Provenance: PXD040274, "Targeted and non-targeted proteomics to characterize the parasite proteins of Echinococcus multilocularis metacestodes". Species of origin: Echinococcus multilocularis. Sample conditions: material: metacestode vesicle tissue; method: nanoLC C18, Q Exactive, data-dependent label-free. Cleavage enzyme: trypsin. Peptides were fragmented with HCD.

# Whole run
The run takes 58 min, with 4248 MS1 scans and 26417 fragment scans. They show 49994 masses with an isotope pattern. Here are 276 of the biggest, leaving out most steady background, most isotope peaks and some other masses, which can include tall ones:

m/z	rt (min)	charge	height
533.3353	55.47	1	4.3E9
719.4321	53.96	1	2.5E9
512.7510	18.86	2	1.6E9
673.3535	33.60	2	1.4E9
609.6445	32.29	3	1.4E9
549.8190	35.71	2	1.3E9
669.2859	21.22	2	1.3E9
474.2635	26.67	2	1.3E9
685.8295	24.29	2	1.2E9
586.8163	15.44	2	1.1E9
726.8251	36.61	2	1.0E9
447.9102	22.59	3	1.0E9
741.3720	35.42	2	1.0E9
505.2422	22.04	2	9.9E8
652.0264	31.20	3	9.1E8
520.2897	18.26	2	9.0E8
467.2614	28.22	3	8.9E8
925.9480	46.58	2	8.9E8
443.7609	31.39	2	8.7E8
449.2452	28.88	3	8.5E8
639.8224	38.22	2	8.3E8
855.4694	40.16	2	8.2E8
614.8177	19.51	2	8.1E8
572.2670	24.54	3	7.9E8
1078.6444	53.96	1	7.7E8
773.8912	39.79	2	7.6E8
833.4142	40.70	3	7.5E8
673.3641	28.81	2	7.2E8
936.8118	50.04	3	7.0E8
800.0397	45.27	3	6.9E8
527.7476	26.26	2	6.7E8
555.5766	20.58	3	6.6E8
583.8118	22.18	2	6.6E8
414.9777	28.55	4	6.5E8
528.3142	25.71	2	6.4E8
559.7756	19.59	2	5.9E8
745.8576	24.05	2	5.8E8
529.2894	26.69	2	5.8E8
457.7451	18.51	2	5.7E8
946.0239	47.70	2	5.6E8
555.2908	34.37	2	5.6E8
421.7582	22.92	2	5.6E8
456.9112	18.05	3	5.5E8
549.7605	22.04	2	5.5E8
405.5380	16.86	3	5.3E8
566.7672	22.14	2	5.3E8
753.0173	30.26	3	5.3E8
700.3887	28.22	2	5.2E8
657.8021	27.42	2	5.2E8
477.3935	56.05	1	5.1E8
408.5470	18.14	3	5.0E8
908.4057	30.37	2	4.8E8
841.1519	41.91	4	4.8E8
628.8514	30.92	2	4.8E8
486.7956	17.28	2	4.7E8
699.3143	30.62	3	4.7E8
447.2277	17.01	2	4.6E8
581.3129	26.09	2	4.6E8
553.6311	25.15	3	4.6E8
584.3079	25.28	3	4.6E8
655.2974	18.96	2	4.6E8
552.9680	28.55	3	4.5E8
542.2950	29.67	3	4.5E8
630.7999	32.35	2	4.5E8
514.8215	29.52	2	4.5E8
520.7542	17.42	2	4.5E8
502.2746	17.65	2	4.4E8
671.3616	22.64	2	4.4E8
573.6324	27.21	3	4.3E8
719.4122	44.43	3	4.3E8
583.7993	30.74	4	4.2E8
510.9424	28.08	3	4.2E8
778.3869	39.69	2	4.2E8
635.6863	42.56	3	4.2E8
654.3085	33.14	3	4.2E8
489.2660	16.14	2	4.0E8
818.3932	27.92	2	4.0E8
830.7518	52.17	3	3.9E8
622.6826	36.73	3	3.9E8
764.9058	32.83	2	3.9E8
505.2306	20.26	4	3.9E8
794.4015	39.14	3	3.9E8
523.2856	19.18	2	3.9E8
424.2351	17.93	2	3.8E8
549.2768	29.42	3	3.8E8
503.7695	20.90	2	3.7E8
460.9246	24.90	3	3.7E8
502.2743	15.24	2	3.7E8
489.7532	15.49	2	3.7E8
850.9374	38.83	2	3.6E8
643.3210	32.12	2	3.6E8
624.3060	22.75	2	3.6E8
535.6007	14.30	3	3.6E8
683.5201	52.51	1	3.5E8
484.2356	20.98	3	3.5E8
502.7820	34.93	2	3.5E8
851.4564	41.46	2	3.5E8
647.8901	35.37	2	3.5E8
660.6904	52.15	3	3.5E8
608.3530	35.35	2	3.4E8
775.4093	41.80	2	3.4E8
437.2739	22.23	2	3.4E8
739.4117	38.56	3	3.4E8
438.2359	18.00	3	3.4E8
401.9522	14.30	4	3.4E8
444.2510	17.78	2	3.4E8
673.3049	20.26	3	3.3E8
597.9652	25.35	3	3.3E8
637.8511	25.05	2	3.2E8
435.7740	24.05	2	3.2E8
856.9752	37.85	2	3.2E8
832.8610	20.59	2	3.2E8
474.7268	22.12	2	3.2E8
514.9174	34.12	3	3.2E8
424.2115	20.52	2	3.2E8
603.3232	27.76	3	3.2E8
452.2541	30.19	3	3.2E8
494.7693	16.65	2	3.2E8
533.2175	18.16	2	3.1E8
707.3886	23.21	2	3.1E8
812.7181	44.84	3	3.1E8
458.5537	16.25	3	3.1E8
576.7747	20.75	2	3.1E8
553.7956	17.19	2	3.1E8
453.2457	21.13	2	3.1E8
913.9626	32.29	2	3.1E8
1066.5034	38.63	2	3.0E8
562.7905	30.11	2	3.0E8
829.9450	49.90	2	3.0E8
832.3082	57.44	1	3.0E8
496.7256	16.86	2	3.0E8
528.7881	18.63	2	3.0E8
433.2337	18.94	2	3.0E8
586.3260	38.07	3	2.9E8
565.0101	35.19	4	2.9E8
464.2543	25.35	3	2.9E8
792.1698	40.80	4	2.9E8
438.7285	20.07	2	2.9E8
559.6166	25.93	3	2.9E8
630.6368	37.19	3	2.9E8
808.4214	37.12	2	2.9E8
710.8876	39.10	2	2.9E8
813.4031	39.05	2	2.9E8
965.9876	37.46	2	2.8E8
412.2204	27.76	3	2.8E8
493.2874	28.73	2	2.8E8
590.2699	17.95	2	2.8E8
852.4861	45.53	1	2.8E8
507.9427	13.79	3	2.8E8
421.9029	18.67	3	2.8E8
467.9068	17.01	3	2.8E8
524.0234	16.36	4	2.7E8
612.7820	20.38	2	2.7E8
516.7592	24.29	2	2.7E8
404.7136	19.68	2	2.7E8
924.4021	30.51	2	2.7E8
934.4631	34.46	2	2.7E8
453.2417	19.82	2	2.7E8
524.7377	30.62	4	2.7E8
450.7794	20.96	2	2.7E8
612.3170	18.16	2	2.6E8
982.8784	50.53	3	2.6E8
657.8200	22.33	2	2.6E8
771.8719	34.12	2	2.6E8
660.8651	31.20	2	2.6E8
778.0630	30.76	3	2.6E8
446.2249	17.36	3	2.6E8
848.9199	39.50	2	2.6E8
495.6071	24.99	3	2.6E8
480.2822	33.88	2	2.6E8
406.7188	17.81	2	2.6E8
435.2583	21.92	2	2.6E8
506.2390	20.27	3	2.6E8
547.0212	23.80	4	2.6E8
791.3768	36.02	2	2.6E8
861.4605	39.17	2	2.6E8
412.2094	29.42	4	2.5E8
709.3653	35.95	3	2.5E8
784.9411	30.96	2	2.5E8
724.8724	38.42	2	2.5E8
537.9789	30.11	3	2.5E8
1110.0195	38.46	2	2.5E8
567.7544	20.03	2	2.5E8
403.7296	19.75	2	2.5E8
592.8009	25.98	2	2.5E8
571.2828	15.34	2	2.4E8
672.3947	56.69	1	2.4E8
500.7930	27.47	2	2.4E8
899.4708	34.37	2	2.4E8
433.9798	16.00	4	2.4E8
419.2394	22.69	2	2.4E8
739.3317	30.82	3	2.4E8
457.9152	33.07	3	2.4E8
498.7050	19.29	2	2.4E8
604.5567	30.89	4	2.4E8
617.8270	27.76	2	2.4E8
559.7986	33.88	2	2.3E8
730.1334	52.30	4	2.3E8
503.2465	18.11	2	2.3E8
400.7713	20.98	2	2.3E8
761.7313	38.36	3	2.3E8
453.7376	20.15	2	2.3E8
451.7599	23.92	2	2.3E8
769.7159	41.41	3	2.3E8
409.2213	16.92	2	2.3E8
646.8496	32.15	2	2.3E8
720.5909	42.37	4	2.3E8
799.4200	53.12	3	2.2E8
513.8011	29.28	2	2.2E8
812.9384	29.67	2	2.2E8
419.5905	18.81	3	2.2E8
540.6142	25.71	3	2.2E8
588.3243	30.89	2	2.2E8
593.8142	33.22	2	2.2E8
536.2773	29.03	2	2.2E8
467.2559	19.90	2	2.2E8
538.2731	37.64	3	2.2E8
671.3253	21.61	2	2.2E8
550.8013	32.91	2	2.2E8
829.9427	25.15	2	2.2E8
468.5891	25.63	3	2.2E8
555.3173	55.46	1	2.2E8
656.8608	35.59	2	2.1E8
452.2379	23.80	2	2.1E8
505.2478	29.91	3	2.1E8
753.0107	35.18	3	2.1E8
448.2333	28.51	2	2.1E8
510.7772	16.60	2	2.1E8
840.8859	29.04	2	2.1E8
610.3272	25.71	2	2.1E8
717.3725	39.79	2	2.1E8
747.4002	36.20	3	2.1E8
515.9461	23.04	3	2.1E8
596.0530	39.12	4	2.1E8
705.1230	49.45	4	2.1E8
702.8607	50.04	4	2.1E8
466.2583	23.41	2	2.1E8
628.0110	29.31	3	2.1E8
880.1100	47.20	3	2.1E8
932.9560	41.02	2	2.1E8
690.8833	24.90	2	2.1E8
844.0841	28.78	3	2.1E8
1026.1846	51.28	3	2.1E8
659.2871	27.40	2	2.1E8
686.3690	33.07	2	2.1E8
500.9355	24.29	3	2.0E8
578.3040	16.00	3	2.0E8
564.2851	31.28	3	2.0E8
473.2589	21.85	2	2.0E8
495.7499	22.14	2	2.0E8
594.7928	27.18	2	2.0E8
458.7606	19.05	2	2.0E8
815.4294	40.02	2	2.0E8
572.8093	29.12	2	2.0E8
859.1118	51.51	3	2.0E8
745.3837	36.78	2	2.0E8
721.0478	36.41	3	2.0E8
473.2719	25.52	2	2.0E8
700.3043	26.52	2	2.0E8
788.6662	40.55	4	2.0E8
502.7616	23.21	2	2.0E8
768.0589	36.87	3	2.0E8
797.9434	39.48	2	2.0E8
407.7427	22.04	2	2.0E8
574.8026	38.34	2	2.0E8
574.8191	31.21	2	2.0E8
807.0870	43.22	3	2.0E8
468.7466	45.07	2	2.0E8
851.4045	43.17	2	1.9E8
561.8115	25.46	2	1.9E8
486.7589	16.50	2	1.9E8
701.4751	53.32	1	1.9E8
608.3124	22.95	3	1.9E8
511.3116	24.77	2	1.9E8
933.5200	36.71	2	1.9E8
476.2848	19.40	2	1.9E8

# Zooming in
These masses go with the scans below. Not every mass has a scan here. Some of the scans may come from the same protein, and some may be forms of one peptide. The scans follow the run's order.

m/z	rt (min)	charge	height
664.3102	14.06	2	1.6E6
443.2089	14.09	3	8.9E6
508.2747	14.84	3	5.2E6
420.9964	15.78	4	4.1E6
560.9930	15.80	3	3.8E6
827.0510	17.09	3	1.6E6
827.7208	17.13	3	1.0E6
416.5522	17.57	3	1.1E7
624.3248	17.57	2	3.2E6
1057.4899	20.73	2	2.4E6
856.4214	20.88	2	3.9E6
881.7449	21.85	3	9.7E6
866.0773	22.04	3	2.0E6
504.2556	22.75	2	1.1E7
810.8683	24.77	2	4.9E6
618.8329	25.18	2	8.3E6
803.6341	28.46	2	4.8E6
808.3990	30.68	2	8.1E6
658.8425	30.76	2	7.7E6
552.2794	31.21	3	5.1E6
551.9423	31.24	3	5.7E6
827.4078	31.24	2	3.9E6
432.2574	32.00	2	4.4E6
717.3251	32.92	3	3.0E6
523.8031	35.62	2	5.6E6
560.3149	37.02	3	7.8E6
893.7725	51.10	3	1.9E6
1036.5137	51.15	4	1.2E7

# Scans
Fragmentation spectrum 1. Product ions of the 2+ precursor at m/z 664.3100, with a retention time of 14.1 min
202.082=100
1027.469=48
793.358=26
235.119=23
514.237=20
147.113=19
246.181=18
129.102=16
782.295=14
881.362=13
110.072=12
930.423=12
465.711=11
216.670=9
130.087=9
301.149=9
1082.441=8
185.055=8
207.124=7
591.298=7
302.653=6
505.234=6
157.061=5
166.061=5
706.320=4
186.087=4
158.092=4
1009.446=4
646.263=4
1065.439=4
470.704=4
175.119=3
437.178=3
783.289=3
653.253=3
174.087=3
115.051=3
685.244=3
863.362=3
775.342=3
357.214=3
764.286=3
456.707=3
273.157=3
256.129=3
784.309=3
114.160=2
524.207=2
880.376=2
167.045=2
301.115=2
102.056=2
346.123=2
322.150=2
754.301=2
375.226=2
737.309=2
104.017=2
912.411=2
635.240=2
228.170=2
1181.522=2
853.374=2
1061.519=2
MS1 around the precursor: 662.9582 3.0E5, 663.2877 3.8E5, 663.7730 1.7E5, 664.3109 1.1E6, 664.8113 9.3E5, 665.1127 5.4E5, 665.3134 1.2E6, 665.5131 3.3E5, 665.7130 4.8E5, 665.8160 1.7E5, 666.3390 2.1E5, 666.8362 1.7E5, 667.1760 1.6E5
Assignments:
147.113: y1
246.181: y2
375.226: y3
591.298: y5
706.320: y6
793.358: y7
930.423: y8
465.711: y8^2
1027.469: y9
514.237: y9^2
202.082: b2
301.149: b3
1082.441: b10
1181.522: b11
129.102: y1-H2O
130.087: y1-NH3
228.170: y2-H2O
357.214: y3-H2O
775.342: y7-H2O
912.411: y8-H2O
456.707: y8-H2O^2
1009.446: y9-H2O
505.234: y9-H2O^2
185.055: b2-NH3
174.087: a2
273.157: a3
207.124: int. PH-CO
235.119: int. PH
322.150: int. PHS
346.123: int. SEE
437.178: int. PHSD
524.207: int. PHSDS
653.253: int. PHSDSE
102.056: imm. E
110.072: imm. H
Sequence: SNVPHSDSEEVK
Assignment confidence: almost certain

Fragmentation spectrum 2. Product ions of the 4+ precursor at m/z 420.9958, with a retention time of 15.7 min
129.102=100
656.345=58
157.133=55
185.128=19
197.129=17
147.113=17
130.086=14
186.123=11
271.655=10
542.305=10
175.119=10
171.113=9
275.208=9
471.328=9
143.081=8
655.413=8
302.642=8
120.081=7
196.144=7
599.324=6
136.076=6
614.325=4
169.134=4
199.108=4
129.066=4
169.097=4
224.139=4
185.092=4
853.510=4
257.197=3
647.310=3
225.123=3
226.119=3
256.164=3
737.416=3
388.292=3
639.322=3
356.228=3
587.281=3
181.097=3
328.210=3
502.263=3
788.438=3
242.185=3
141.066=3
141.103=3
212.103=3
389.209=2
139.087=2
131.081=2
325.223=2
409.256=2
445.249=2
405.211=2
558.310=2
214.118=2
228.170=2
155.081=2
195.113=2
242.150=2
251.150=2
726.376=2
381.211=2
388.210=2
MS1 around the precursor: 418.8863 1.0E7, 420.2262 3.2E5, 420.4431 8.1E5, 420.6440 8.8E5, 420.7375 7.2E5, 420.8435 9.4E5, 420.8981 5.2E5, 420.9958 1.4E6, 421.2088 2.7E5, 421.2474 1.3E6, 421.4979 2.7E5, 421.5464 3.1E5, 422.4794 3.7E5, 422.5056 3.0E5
Assignments:
147.113: y1
275.208: y2
471.328: y4
655.413: y6
328.210: y6^2
853.510: y8
185.128: b2
256.164: b3
129.102: y1-H2O
130.086: y1-NH3
257.197: y2-H2O
157.133: a2
228.170: a3
214.118: int. AAA
325.223: int. PVK
381.211: int. PSPV
Sequence: IAAASANKTPTPSPVKK
Assignment confidence: almost certain

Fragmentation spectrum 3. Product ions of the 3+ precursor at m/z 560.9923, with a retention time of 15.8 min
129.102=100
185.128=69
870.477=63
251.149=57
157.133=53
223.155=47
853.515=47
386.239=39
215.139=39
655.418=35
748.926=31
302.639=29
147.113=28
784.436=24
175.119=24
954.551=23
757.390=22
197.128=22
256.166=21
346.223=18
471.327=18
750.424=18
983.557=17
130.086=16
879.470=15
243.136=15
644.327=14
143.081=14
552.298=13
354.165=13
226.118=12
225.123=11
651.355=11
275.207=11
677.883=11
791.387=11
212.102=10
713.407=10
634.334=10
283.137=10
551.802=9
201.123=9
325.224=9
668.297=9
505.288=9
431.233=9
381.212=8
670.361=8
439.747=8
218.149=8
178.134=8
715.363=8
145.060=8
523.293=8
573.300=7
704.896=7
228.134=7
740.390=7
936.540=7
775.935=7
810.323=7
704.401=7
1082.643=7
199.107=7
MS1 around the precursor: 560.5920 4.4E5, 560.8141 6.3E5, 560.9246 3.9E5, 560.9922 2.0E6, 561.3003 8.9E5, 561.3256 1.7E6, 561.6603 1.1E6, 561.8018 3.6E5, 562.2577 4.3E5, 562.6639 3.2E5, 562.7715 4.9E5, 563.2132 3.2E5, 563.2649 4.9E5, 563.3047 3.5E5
The same neutral mass as scan 2, in a different charge state and at about the same time. Shared peaks include that scan's b2, b3, y1, y2, y4, y6 and y8.
Assignments:
147.113: y1
275.207: y2
471.327: y4
655.418: y6
853.515: y8
954.551: y9
1082.643: y10
677.883: y13^2
713.407: y14^2
748.926: y15^2
784.436: y16^2
523.293: y16^3
185.128: b2
256.166: b3
129.102: y1-H2O
130.086: y1-NH3
936.540: y9-H2O
704.401: y14-H2O^2
704.896: y14-NH3^2
775.935: y16-NH3^2
157.133: a2
325.224: int. PVK
381.212: int. PSPV
Sequence: IAAASANKTPTPSPVKK
Assignment confidence: almost certain

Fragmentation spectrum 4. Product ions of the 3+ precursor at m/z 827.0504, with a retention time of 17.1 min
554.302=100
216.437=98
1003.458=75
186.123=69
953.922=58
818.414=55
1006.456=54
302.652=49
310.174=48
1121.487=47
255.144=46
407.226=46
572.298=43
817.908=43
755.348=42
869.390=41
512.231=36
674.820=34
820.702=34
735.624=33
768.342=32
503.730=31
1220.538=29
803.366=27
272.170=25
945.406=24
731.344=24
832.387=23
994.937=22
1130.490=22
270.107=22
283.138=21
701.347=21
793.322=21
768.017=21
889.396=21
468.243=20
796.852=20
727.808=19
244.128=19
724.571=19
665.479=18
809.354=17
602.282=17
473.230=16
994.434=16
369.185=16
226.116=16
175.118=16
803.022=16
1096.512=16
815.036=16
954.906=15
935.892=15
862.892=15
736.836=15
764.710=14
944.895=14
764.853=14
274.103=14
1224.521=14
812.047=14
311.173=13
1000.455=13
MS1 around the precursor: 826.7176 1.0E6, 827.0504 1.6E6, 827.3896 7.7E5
Assignments:
310.174: y2
468.243: y4
755.348: y7
869.390: y8
1006.456: y9
503.730: y9^2
1121.487: y10
1220.538: y11
674.820: y12^2
796.852: y14^2
832.387: y15^2
889.396: y16^2
953.922: y17^2
1003.458: y18^2
473.230: b5
572.298: b6
701.347: b7
1130.490: b11
736.836: b14^2
226.116: y4-NH3^2
944.895: y17-H2O^2
945.406: y17-NH3^2
994.434: y18-H2O^2
994.937: y18-NH3^2
270.107: b3-H2O
554.302: b6-H2O
820.702: parent-H2O^3
186.123: int. GK
244.128: int. DK
274.103: int. SEG
Sequence: ASEGKVENAEDKVDHNGTEGTYK isolated at M+1
Assignment confidence: almost certain

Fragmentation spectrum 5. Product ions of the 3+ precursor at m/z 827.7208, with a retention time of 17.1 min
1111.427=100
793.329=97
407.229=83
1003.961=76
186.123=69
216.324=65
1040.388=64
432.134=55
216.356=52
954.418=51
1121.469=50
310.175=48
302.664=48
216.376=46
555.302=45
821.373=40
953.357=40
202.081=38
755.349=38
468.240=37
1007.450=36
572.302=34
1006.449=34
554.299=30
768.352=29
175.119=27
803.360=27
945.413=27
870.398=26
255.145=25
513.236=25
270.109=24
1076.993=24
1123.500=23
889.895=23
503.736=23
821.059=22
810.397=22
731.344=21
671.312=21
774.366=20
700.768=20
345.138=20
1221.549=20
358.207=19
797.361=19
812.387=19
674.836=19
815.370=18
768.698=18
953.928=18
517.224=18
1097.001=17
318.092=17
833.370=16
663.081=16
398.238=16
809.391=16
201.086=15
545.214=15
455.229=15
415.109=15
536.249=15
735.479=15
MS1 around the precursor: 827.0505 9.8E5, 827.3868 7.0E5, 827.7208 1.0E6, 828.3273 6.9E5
Assignments:
310.175: y2
468.240: y4
755.349: y7
1006.449: y9
503.736: y9^2
1121.469: y10
674.836: y12^2
953.928: y17^2
345.138: b4
572.302: b6
945.413: y17-NH3^2
270.109: b3-H2O
455.229: b5-H2O
554.299: b6-H2O
555.302: b6-H2O+i
1007.450: y9+i
Sequence: ASEGKVENAEDKVDHNGTEGTYK isolated at M+3
Assignment confidence: about even
Other candidates: ASEGKVENAEDKVDHN[Deamidated]GTEGTYK isolated at M+2 [less likely]; ASEGKVEN[Deamidated]AEDKVDHNGTEGTYK isolated at M+2 [less likely]

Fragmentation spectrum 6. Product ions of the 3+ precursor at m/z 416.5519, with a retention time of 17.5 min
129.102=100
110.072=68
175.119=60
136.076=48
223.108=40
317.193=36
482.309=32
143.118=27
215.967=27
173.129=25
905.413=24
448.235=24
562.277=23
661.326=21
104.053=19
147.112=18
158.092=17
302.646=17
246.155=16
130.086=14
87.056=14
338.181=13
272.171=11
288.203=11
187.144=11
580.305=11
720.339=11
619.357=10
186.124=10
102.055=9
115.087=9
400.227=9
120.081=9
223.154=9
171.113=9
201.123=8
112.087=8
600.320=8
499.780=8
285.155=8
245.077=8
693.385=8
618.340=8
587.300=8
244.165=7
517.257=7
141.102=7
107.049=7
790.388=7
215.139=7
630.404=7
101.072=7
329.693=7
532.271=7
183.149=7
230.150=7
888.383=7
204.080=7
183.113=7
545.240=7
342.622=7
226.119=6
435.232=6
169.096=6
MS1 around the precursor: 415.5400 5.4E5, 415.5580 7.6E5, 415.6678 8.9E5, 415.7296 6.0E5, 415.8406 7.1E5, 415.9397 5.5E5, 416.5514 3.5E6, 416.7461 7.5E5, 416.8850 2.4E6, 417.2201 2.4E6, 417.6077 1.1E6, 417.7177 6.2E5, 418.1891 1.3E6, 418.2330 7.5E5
Assignments:
175.119: y1
246.155: y2
317.193: y3
448.235: y4
562.277: y5
790.388: y7
905.413: y8
517.257: y9^2
215.139: b2
587.300: b5
158.092: y1-NH3
888.383: y8-NH3
187.144: a2
87.056: imm. N
102.055: imm. E
104.053: imm. M
112.087: imm. R-NH3
Sequence: ITKDEVNMAAR
Assignment confidence: almost certain

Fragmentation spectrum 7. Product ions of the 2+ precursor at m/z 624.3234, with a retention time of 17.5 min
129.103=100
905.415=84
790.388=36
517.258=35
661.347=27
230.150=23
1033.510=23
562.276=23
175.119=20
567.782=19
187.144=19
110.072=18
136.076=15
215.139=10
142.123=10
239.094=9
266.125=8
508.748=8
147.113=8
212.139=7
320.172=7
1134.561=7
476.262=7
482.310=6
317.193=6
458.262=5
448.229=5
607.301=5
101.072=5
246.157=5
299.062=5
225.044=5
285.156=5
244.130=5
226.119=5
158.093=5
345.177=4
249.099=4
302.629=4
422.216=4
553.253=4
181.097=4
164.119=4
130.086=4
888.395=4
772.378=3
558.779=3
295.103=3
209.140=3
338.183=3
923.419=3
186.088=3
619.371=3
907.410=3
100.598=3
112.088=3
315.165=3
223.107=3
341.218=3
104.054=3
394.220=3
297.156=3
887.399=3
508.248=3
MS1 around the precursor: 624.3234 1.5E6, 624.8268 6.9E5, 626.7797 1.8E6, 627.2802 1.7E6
The same neutral mass as scan 6, at another charge and at about the same time. Recurring here: that scan's y1, y2, y3, y4, y5, y7, y8 and y9^2.
Assignments:
175.119: y1
246.157: y2
317.193: y3
448.229: y4
562.276: y5
661.347: y6
790.388: y7
905.415: y8
1033.510: y9
517.258: y9^2
1134.561: y10
567.782: y10^2
215.139: b2
458.262: b4
158.093: y1-NH3
772.378: y7-H2O
887.399: y8-H2O
888.395: y8-NH3
508.248: y9-H2O^2
508.748: y9-NH3^2
558.779: y10-H2O^2
187.144: a2
212.139: int. TK-H2O
230.150: int. TK
244.130: int. KD
345.177: int. TKD
104.054: imm. M
112.088: imm. R-NH3
Sequence: ITKDEVNMAAR
Assignment confidence: almost certain

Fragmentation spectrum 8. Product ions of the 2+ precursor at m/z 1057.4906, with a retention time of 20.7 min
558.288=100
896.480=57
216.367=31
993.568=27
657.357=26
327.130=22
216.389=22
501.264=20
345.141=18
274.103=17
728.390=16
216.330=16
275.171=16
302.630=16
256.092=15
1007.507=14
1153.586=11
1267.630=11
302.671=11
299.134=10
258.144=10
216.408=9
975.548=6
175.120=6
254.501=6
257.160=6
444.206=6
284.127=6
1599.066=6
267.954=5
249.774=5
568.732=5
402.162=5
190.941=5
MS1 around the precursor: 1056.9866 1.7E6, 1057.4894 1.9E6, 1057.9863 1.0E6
Assignments:
275.171: y2
501.264: y4
558.288: y5
657.357: y6
728.390: y7
896.480: y9
1153.586: y11
1267.630: y12
274.103: b3
345.141: b4
444.206: b5
257.160: y2-H2O
258.144: y2-NH3
1007.507: y10-NH3
256.092: b3-H2O
327.130: b4-H2O
284.127: int. GPE
402.162: int. ESAN
Sequence: GDTAVDESANEQPAAVGPEQK isolated at M+1
Assignment confidence: almost certain

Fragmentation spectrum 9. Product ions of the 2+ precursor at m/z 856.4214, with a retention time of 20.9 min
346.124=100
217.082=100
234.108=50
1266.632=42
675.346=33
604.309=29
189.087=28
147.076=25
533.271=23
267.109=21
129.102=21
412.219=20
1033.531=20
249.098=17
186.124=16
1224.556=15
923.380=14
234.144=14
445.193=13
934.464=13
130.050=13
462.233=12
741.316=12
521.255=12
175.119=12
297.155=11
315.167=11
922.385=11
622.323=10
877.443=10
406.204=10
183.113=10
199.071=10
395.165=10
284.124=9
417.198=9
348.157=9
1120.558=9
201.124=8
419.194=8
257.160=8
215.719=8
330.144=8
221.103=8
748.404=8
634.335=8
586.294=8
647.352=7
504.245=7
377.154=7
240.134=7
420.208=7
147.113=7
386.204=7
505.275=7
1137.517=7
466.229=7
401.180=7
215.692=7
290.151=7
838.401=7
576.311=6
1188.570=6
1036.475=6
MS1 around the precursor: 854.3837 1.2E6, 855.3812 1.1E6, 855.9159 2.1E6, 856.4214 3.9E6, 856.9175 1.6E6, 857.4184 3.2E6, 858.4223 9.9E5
Assignments:
147.076: y1
234.108: y2
1266.632: y13
217.082: b2
346.124: b3
445.193: b4
130.050: y1-NH3
315.167: y3-H2O
199.071: b2-H2O
838.401: b8-H2O
189.087: a2
417.198: a4
240.134: int. PAA
284.124: int. PAD
412.219: int. PADK
466.229: int. PPAAE
Sequence: SEEVPADKPPAAEGVSQ isolated at M+1
Assignment confidence: about even

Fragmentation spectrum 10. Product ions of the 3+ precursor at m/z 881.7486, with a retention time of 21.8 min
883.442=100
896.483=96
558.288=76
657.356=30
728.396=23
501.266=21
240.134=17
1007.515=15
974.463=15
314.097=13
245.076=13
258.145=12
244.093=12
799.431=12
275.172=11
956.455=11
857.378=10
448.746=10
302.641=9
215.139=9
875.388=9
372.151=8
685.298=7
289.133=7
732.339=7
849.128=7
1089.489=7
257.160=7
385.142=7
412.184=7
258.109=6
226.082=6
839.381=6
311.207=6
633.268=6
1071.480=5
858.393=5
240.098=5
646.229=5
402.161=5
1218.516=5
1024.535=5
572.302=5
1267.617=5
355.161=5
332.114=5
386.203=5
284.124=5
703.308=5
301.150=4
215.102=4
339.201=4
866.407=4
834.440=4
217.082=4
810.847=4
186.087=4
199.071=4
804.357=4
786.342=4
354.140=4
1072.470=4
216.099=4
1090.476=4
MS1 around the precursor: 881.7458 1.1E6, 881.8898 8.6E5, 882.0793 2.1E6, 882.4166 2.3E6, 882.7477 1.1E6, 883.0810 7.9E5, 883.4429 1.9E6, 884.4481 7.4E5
Assignments:
275.172: y2
501.266: y4
558.288: y5
657.356: y6
728.396: y7
799.431: y8
896.483: y9
448.746: y9^2
1024.535: y10
1267.617: y12
703.308: b6
804.357: b7
875.388: b8
974.463: b9
1089.489: b10
257.160: y2-H2O
258.145: y2-NH3
386.203: y3-H2O
1007.515: y10-NH3
685.298: b6-H2O
786.342: b7-H2O
857.378: b8-H2O
956.455: b9-H2O
1071.480: b10-H2O
1072.470: b10-NH3
215.139: a2
186.087: int. AN
199.071: int. DT-H2O
215.102: int. VD
216.099: int. NE-CO
217.082: int. DT
226.082: int. NE-H2O
240.098: int. EQ-H2O
240.134: int. PAA
244.093: int. NE
245.076: int. DE
258.109: int. EQ
284.124: int. GPE
289.133: int. C[Carbamidomethyl]K
301.150: int. KGD
339.201: int. PAAV
354.140: int. NEQ-H2O
355.161: int. EQP
372.151: int. NEQ
402.161: int. ESAN
412.184: int. GPEQ
Sequence: ELC[Carbamidomethyl]KGDTAVDESANEQPAAVGPEQK
Assignment confidence: almost certain

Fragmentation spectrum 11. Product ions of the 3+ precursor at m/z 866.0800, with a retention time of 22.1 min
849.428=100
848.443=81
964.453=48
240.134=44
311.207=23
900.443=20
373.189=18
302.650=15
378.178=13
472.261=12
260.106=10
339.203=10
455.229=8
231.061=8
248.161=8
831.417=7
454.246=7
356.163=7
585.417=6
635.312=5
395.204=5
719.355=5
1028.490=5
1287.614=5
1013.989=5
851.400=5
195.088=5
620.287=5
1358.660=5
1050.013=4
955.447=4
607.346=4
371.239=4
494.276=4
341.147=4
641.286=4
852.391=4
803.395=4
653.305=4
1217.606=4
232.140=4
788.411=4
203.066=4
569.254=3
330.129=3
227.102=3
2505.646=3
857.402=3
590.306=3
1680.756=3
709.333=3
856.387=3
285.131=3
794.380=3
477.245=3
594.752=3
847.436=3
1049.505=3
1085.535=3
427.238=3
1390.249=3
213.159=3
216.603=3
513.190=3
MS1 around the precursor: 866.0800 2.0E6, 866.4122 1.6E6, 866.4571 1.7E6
Assignments:
248.161: y2
803.395: y8
900.443: y9
1287.614: y13
1358.660: y14
794.380: y17^2
851.400: y18^2
964.453: y20^2
1013.989: y21^2
1049.505: y22^2
231.061: b2
330.129: b3
569.254: b6
635.312: y13-H2O^2
955.447: y20-H2O^2
203.066: a2
240.134: int. PAA
339.203: int. VPAA
341.147: int. PEN
1050.013: y22^2+i
Sequence: DDVPAAVPENSAAASGDKPPANGTDTK isolated at M+1
Assignment confidence: highly likely

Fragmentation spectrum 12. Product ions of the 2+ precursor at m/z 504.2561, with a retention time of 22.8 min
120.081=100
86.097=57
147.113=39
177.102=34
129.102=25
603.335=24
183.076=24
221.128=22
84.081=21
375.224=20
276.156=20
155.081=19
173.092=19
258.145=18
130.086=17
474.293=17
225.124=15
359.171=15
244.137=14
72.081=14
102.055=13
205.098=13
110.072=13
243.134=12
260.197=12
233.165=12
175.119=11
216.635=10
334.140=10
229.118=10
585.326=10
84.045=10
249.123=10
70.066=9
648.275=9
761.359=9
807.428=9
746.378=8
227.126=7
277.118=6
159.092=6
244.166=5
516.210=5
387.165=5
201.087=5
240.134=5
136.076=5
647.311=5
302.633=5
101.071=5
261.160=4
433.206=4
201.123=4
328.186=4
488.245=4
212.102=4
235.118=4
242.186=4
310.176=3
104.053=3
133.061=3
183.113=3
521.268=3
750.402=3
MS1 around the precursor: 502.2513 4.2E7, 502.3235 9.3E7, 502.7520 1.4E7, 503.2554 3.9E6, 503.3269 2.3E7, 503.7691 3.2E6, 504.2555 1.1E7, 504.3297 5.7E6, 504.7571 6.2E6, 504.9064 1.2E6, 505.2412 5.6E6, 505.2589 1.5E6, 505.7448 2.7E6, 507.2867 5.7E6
Assignments:
147.113: y1
276.156: y2
375.224: y3
474.293: y4
603.335: y5
750.402: y6
807.428: y7
201.087: b2
129.102: y1-H2O
130.086: y1-NH3
258.145: y2-H2O
585.326: y5-H2O
183.076: b2-H2O
387.165: b4-H2O
516.210: b5-H2O
102.055: a1
173.092: a2
177.102: int. GF-CO
201.123: int. EV-CO
205.098: int. GF
229.118: int. EV
249.123: int. FE-CO
277.118: int. FE
310.176: int. EVV-H2O
328.186: int. EVV
334.140: int. GFE
433.206: int. GFEV
72.081: imm. V
84.045: imm. E-H2O
84.081: imm. K-NH3
120.081: imm. F
Sequence: EAGFEVVEK
Assignment confidence: almost certain

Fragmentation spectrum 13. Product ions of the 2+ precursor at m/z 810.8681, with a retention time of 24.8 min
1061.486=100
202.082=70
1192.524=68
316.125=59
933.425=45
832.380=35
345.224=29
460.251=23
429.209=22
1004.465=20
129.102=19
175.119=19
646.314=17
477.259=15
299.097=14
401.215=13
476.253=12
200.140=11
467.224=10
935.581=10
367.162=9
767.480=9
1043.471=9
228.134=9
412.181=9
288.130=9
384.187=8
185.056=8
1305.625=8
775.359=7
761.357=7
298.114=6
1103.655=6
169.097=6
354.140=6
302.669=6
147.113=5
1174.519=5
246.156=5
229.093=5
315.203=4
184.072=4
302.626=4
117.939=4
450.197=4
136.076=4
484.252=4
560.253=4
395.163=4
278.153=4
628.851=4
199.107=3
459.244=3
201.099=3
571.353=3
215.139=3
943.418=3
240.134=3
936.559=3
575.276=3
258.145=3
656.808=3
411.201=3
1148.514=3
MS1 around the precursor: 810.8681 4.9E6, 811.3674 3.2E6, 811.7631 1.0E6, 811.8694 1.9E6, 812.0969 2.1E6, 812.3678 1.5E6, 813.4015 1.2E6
Assignments:
175.119: y1
246.156: y2
345.224: y3
460.251: y4
575.276: y5
646.314: y6
775.359: y7
832.380: y8
933.425: y9
1004.465: y10
1061.486: y11
1192.524: y12
202.082: b2
316.125: b3
429.209: b4
560.253: b5
1043.471: y11-H2O
1174.519: y12-H2O
184.072: b2-H2O
185.056: b2-NH3
298.114: b3-H2O
299.097: b3-NH3
411.201: b4-H2O
412.181: b4-NH3
288.130: a3
401.215: a4
200.140: int. NL-CO
201.099: int. NN-CO
228.134: int. NL
229.093: int. NN
Sequence: SNNLMGATGEADDVAR
Assignment confidence: almost certain

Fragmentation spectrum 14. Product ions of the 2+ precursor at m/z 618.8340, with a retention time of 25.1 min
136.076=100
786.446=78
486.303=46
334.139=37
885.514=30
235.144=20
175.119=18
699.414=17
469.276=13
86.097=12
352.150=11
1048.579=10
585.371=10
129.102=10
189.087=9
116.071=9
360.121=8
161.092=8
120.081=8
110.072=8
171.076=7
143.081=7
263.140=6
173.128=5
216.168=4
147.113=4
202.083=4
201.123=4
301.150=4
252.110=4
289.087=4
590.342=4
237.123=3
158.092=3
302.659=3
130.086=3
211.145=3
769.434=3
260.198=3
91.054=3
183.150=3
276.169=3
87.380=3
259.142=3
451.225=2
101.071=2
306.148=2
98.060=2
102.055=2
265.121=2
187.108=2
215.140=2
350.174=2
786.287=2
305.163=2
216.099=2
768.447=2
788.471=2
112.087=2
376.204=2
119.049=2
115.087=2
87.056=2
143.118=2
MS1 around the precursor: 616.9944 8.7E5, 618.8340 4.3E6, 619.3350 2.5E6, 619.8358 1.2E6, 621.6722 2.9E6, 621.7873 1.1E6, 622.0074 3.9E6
Assignments:
175.119: y1
276.169: y2
486.303: y4
585.371: y5
699.414: y6
786.446: y7
885.514: y8
1048.579: y9
189.087: b2
352.150: b3
158.092: y1-NH3
259.142: y2-NH3
469.276: y4-NH3
171.076: b2-H2O
334.139: b3-H2O
161.092: a2
183.150: int. PL-CO
187.108: int. VS
202.083: int. SN
211.145: int. PL
215.140: int. LT
235.144: int. YV-CO
237.123: int. TY-CO
263.140: int. YV
265.121: int. TY
301.150: int. VSN
86.097: imm. L/I
87.056: imm. N
112.087: imm. R-NH3
136.076: imm. Y
Sequence: STYVSNVPLTR
Assignment confidence: almost certain

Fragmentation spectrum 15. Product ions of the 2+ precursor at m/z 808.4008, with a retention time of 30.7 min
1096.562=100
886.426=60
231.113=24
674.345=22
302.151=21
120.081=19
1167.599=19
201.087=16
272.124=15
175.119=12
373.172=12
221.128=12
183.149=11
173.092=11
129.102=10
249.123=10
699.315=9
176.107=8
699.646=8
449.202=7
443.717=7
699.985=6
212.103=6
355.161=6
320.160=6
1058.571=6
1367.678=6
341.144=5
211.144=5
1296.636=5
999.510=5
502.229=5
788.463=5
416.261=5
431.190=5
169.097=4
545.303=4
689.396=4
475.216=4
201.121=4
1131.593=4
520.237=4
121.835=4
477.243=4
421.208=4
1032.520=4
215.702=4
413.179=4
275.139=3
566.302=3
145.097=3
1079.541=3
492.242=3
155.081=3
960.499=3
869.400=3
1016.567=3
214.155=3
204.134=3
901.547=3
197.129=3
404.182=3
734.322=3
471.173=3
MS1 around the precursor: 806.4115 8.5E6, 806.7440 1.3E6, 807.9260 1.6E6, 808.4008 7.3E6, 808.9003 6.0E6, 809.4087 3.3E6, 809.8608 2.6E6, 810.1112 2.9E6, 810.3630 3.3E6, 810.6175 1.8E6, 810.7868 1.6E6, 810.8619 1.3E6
Assignments:
175.119: y1
416.261: y3
545.303: y4
674.345: y5
886.426: y7
443.717: y7^2
999.510: y8
1096.562: y9
1167.599: y10
1296.636: y11
1367.678: y12
249.123: b2
320.160: b3
449.202: b4
520.237: b5
869.400: y7-NH3
1079.541: y9-NH3
231.113: b2-H2O
302.151: b3-H2O
431.190: b4-H2O
502.229: b5-H2O
221.128: a2
421.208: a4
492.242: a5
145.097: int. TA-CO
155.081: int. TA-H2O
169.097: int. AP
173.092: int. TA
183.149: int. PI-CO
201.087: int. AE
211.144: int. PI
272.124: int. AEA
471.173: int. PDEE
120.081: imm. F
Sequence: FTAEAPIPDEELQR
Assignment confidence: almost certain
Further peaks fit a co-eluting peptide: KEDIDDIVLVGGSTR, 2+, precursor 808.93. Ions: b3 373.172, y5 477.243, y7 689.396, y8 788.463, y9 901.547, y10 1016.567, y11 1131.593

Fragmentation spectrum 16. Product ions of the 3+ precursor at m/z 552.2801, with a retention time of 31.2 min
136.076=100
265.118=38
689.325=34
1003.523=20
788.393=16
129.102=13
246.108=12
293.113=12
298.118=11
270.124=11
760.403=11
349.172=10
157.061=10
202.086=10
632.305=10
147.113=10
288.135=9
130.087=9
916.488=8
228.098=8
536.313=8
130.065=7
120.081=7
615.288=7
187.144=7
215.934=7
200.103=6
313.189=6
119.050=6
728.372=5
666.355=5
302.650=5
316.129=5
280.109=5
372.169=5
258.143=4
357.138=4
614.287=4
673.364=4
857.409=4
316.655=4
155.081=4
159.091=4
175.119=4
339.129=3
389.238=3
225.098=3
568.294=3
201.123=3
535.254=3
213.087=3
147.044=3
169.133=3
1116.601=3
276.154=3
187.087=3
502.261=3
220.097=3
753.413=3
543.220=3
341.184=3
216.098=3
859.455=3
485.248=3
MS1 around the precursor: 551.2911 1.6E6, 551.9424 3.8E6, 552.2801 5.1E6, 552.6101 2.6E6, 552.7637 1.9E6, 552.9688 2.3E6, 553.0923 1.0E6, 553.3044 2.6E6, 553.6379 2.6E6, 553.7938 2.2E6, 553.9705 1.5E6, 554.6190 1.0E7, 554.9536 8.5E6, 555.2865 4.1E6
Assignments:
147.113: y1
276.154: y2
389.238: y3
536.313: y4
673.364: y5
760.403: y6
859.455: y7
916.488: y8
1003.523: y9
502.261: y9^2
1116.601: y10
293.113: b2
129.102: y1-H2O
130.087: y1-NH3
258.143: y2-H2O
265.118: a2
201.123: int. IS
225.098: int. SH
228.098: int. SGT-H2O
246.108: int. SGT
372.169: int. SHF
485.248: int. SHFL
120.081: imm. F
136.076: imm. Y
Sequence: YESGTISGVSHFLEK isolated at M+1
Assignment confidence: highly likely

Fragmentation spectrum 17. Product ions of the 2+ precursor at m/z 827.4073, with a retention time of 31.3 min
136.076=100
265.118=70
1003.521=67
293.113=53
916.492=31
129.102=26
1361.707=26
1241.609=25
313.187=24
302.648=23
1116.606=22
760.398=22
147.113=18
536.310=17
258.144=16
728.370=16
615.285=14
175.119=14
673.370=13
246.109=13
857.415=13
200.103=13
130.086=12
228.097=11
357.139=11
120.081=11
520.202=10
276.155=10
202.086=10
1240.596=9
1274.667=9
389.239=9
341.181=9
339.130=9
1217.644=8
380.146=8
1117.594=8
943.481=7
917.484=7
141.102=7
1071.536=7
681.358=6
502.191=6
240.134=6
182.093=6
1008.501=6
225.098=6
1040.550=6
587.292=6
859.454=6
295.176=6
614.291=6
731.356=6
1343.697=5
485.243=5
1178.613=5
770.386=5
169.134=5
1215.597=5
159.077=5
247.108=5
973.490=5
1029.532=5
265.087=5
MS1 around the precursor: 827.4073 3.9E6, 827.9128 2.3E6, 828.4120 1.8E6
Assignments:
147.113: y1
276.155: y2
389.239: y3
536.310: y4
673.370: y5
760.398: y6
916.492: y8
1003.521: y9
1116.606: y10
1217.644: y11
1274.667: y12
1361.707: y13
681.358: y13^2
293.113: b2
380.146: b3
129.102: y1-H2O
130.086: y1-NH3
258.144: y2-H2O
1343.697: y13-H2O
520.202: b5-H2O
265.118: a2
159.077: int. GT
225.098: int. SH
228.097: int. SGT-H2O
246.109: int. SGT
120.081: imm. F
136.076: imm. Y
Sequence: YESGTISGVSHFLEK
Assignment confidence: almost certain

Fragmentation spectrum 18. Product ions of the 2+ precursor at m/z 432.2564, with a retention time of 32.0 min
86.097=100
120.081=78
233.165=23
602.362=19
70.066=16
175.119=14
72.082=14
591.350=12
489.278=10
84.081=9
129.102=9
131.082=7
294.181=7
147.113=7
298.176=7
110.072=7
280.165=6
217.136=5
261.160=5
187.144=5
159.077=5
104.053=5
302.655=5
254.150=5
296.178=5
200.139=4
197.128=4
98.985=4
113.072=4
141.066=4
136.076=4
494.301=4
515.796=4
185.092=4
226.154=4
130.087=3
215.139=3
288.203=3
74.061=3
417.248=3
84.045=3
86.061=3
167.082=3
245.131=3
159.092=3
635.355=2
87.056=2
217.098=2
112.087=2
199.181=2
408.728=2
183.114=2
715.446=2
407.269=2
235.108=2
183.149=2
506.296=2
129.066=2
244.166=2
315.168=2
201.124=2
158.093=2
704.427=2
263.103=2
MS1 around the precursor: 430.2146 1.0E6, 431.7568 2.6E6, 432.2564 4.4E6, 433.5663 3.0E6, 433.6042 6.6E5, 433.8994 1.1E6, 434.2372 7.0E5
Assignments:
147.113: y1
294.181: y2
407.269: y3
494.301: y4
591.350: y5
296.178: y5^2
704.427: y6
159.077: b2
129.102: y1-H2O
130.087: y1-NH3
141.066: b2-H2O
254.150: b3-H2O
131.082: a2
244.166: a3
167.082: int. PS-H2O
183.114: int. SL-H2O
185.092: int. PS
187.144: int. TL-CO
197.128: int. TL-H2O
201.124: int. SL
215.139: int. TL
233.165: int. LF-CO
261.160: int. LF
280.165: int. LPS-H2O
298.176: int. LPS
70.066: imm. P
74.061: imm. T
84.081: imm. K-NH3
86.097: imm. L/I
120.081: imm. F
Sequence: GTLPSLFK isolated at M+1
Assignment confidence: highly likely

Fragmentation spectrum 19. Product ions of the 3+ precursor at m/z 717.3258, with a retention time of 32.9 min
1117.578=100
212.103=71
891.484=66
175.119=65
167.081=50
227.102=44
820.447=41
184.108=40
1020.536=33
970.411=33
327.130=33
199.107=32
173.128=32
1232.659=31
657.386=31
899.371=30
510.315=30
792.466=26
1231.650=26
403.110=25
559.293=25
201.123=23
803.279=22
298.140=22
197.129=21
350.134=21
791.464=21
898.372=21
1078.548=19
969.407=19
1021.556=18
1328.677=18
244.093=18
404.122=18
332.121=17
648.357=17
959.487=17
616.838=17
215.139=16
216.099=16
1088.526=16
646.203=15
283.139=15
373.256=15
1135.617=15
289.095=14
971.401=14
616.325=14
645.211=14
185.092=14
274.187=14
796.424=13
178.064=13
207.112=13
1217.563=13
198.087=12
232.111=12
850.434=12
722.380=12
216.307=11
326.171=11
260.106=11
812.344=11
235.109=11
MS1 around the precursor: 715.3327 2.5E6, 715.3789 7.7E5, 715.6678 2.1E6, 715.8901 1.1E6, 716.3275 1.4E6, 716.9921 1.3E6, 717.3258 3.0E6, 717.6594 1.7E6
Assignments:
175.119: y1
274.187: y2
373.256: y3
510.315: y4
657.386: y5
820.447: y6
891.484: y7
1020.536: y8
1117.578: y9
559.293: y9^2
1328.677: y11
260.106: b2
403.110: b3-NH3
645.211: b5-H2O
646.203: b5-NH3
803.279: b7-H2O
232.111: a2
298.140: int. PEA
404.122: int. C[Carbamidomethyl]QD
Sequence: QMC[Carbamidomethyl]QDASPNPEAYFHVVR isolated at M+1
Assignment confidence: almost certain

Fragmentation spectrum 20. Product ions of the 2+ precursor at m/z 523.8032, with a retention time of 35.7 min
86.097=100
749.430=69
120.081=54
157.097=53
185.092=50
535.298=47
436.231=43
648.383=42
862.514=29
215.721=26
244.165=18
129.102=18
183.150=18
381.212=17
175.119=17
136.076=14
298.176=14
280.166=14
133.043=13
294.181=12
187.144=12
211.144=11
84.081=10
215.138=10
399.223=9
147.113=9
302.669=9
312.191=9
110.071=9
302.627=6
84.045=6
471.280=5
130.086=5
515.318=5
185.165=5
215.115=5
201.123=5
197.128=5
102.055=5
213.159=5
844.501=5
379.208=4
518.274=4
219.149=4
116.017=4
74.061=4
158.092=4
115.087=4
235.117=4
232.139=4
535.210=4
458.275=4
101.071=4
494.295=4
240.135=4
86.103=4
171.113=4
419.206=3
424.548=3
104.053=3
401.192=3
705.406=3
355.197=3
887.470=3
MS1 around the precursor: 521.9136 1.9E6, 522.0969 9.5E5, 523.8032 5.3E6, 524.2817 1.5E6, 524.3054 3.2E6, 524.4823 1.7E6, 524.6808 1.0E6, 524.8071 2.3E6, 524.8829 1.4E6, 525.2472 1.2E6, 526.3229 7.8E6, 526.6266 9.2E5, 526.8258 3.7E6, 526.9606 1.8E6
Assignments:
175.119: y1
232.139: y2
379.208: y3
436.231: y4
535.298: y5
648.383: y6
749.430: y7
862.514: y8
185.092: b2
298.176: b3
399.223: b4
158.092: y1-NH3
215.115: y2-NH3
419.206: y4-NH3
518.274: y5-NH3
844.501: y8-H2O
471.280: y9-H2O^2
280.166: b3-H2O
381.212: b4-H2O
494.295: b5-H2O
157.097: a2
183.150: int. PL-CO
185.165: int. LV-CO
187.144: int. LT-CO
197.128: int. LT-H2O
211.144: int. PL
213.159: int. LV
215.138: int. LT
294.181: int. PLT-H2O
312.191: int. PLT
74.061: imm. T
86.097: imm. L/I
120.081: imm. F
Sequence: SPLTLVGFGR
Assignment confidence: almost certain

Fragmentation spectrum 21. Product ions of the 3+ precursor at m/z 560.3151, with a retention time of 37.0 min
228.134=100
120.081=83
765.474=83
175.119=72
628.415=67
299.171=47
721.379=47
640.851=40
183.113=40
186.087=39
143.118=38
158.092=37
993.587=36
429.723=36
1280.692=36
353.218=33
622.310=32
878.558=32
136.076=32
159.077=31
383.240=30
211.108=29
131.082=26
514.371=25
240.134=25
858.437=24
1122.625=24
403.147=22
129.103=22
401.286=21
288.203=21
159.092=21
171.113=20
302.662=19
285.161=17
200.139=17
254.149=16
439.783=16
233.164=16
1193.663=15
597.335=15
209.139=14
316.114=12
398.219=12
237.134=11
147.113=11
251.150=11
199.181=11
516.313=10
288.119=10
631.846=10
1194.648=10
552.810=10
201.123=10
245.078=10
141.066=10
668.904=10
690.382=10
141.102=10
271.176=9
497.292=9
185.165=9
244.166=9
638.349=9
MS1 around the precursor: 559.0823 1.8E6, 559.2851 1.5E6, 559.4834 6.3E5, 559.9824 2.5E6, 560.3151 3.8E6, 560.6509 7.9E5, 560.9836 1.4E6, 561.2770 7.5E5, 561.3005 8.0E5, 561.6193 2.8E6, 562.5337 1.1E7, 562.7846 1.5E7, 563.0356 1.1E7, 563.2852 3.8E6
Assignments:
175.119: y1
288.203: y2
401.286: y3
514.371: y4
628.415: y5
765.474: y6
383.240: y6^2
878.558: y7
439.783: y7^2
993.587: y8
497.292: y8^2
1122.625: y9
1193.663: y10
597.335: y10^2
1280.692: y11
640.851: y11^2
690.382: y12^2
228.134: b2
299.171: b3
158.092: y1-NH3
552.810: y9-H2O^2
631.846: y11-H2O^2
211.108: b2-NH3
200.139: a2
271.176: a3
131.082: int. SA-CO
141.066: int. SA-H2O
143.118: int. AV-CO
159.077: int. SA
171.113: int. AV
186.087: int. NA
245.078: int. ED
251.150: int. LH
288.119: int. SAE
316.114: int. AED
403.147: int. SAED
Sequence: INAVSAEDLHNLLIR isolated at M+1
Assignment confidence: almost certain

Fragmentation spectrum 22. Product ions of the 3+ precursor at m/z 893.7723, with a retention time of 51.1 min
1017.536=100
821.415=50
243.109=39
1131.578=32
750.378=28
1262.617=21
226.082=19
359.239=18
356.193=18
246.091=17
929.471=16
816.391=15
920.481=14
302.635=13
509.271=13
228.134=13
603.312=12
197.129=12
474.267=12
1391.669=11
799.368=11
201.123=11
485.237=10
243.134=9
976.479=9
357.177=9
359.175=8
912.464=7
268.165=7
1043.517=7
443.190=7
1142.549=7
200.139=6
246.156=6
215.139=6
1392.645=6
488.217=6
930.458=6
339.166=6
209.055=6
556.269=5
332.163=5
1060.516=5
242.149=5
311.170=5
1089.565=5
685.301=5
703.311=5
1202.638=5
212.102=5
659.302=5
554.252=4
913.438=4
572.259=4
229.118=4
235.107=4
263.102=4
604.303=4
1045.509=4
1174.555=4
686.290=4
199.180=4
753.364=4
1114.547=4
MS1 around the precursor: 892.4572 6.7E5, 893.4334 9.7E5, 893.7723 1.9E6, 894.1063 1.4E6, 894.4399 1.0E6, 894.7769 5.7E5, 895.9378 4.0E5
Assignments:
246.156: y2
359.239: y3
474.267: y4
603.312: y5
750.378: y6
821.415: y7
920.481: y8
1017.536: y9
509.271: y9^2
1131.578: y10
1262.617: y11
1391.669: y12
243.109: b2
356.193: b3
485.237: b4
703.311: b6
816.391: b7
929.471: b8
1060.516: b9
1174.555: b10
1114.547: y10-NH3
1045.509: y18-NH3^2
226.082: b2-NH3
339.166: b3-NH3
554.252: b5-H2O
685.301: b6-H2O
799.368: b7-NH3
197.129: int. PV
200.139: int. NL-CO
201.123: int. DI-CO
212.102: int. NP
215.139: int. LE-CO
228.134: int. NL
229.118: int. DI
242.149: int. QL
243.134: int. LE
246.091: int. MN
268.165: int. PVA
311.170: int. NPV
332.163: int. SML
357.177: int. NLE
359.175: int. LMN
488.217: int. MNLE
659.302: int. PVAFED
Sequence: NQLESMLLMNLEMNPVAFEDIAR isolated at M+1
Assignment confidence: almost certain

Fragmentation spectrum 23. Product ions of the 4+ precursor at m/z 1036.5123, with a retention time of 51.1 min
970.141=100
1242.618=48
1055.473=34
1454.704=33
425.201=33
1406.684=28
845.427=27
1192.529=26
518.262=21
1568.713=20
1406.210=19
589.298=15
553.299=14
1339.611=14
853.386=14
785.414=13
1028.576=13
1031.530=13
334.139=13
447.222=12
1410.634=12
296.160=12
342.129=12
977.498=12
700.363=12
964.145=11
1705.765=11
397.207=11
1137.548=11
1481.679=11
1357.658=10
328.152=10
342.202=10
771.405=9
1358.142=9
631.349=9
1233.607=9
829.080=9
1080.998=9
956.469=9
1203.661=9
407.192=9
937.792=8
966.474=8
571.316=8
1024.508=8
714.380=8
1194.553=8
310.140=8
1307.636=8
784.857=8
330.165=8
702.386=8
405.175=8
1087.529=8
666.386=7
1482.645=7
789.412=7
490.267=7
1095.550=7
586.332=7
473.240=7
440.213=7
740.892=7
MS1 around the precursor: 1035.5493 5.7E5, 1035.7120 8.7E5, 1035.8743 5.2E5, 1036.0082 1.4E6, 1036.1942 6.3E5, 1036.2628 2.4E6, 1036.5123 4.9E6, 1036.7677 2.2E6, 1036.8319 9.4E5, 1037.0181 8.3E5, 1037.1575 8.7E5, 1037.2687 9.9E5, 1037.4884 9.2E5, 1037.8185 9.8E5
Assignments:
1055.473: y9
1192.529: y10
1339.611: y11
1410.634: y12
1481.679: y13
1568.713: y14
784.857: y14^2
1705.765: y15
853.386: y15^2
966.474: y17^2
1080.998: y19^2
1137.548: y20^2
1242.618: y22^2
1357.658: y24^2
1406.210: y25^2
937.792: y25^3
1454.704: y26^2
970.141: y26^3
518.262: b5
631.349: b6
702.386: b7
789.412: b8
1031.530: b10
1233.607: b12
771.405: b8-H2O
490.267: a5
296.160: int. PPT
310.140: int. PTE-H2O
328.152: int. PTE
330.165: int. SLE
334.139: int. GFE
342.202: int. DLL
425.201: int. PPTE
447.222: int. IGFE
553.299: int. PILND
666.386: int. PILNDL
Sequence: AIGFELASLEMAPPTEPILNDLLHSAAFHGC[Carbamidomethyl]NTFGFPR isolated at M+2
Assignment confidence: almost certain

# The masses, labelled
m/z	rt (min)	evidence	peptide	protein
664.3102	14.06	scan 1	SNVPHSDSEEVK	Expressed conserved protein (A0A068Y743)
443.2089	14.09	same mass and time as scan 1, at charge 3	SNVPHSDSEEVK	Expressed conserved protein (A0A068Y743)
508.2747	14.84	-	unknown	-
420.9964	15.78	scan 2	IAAASANKTPTPSPVKK	Expressed conserved protein (A0A068Y743)
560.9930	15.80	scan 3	IAAASANKTPTPSPVKK	Expressed conserved protein (A0A068Y743)
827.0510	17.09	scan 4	ASEGKVENAEDKVDHNGTEGTYK isolated at M+1	Expressed conserved protein (A0A068Y743)
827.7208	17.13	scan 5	ASEGKVENAEDKVDHNGTEGTYK isolated at M+3 (uncertain)	Expressed conserved protein (A0A068Y743)
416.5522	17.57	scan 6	ITKDEVNMAAR	Alpha-MPP (A0A087VXI4)
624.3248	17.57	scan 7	ITKDEVNMAAR	Alpha-MPP (A0A087VXI4)
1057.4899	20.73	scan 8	GDTAVDESANEQPAAVGPEQK isolated at M+1	Expressed conserved protein (A0A068Y743)
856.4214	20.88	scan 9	SEEVPADKPPAAEGVSQ isolated at M+1 (uncertain)	Expressed conserved protein (A0A068Y743), if the peptide is right
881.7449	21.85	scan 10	ELC[Carbamidomethyl]KGDTAVDESANEQPAAVGPEQK	Expressed conserved protein (A0A068Y743)
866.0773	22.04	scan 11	DDVPAAVPENSAAASGDKPPANGTDTK isolated at M+1	Expressed conserved protein (A0A068Y743)
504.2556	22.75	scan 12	EAGFEVVEK	Expressed conserved protein (A0A068Y743)
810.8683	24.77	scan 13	SNNLMGATGEADDVAR	3 oxoacyl acyl carrier protein reductase (A0A068YAR5)
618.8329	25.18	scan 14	STYVSNVPLTR	Alpha-MPP (A0A087VXI4)
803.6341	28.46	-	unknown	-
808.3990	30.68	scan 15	FTAEAPIPDEELQR	Alpha-MPP (A0A087VXI4)
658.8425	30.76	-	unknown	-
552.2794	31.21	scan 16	YESGTISGVSHFLEK isolated at M+1	Alpha-MPP (A0A087VXI4)
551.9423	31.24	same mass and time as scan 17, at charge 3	YESGTISGVSHFLEK	Alpha-MPP (A0A087VXI4)
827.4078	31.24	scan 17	YESGTISGVSHFLEK	Alpha-MPP (A0A087VXI4)
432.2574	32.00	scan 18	GTLPSLFK isolated at M+1	Alpha-MPP (A0A087VXI4)
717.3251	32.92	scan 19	QMC[Carbamidomethyl]QDASPNPEAYFHVVR isolated at M+1	3 oxoacyl acyl carrier protein reductase (A0A068YAR5)
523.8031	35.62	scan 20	SPLTLVGFGR	Alpha-MPP (A0A087VXI4)
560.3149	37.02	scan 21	INAVSAEDLHNLLIR isolated at M+1	Alpha-MPP (A0A087VXI4)
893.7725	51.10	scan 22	NQLESMLLMNLEMNPVAFEDIAR isolated at M+1	Alpha-MPP (A0A087VXI4)
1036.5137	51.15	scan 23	AIGFELASLEMAPPTEPILNDLLHSAAFHGC[Carbamidomethyl]NTFGFPR isolated at M+2	Alpha-MPP (A0A087VXI4)

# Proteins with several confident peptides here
- Scans 1, 2, 3, 4, 5, 8, 10, 11 and 12: 7 peptides of Expressed conserved protein (A0A068Y743). These scans cover residues 21-37, 45-67, 121-141 and 163-214 of its 231 residues. Scan 9 may belong here too.
- Scans 6, 7, 14, 15, 16, 17, 18, 20, 21, 22 and 23: 9 peptides of Alpha-MPP (EmuJ_000058800, A0A087VXI4). These scans cover residues 19-29, 82-96, 158-206, 398-411, 414-436, 454-468, 472-481 and 503-510 of its 513 residues.
- Scans 13 and 19: 2 peptides of 3 oxoacyl acyl carrier protein reductase (EmuJ_000792800, A0A068YAR5). These scans cover residues 86-103 and 253-268 of its 324 residues.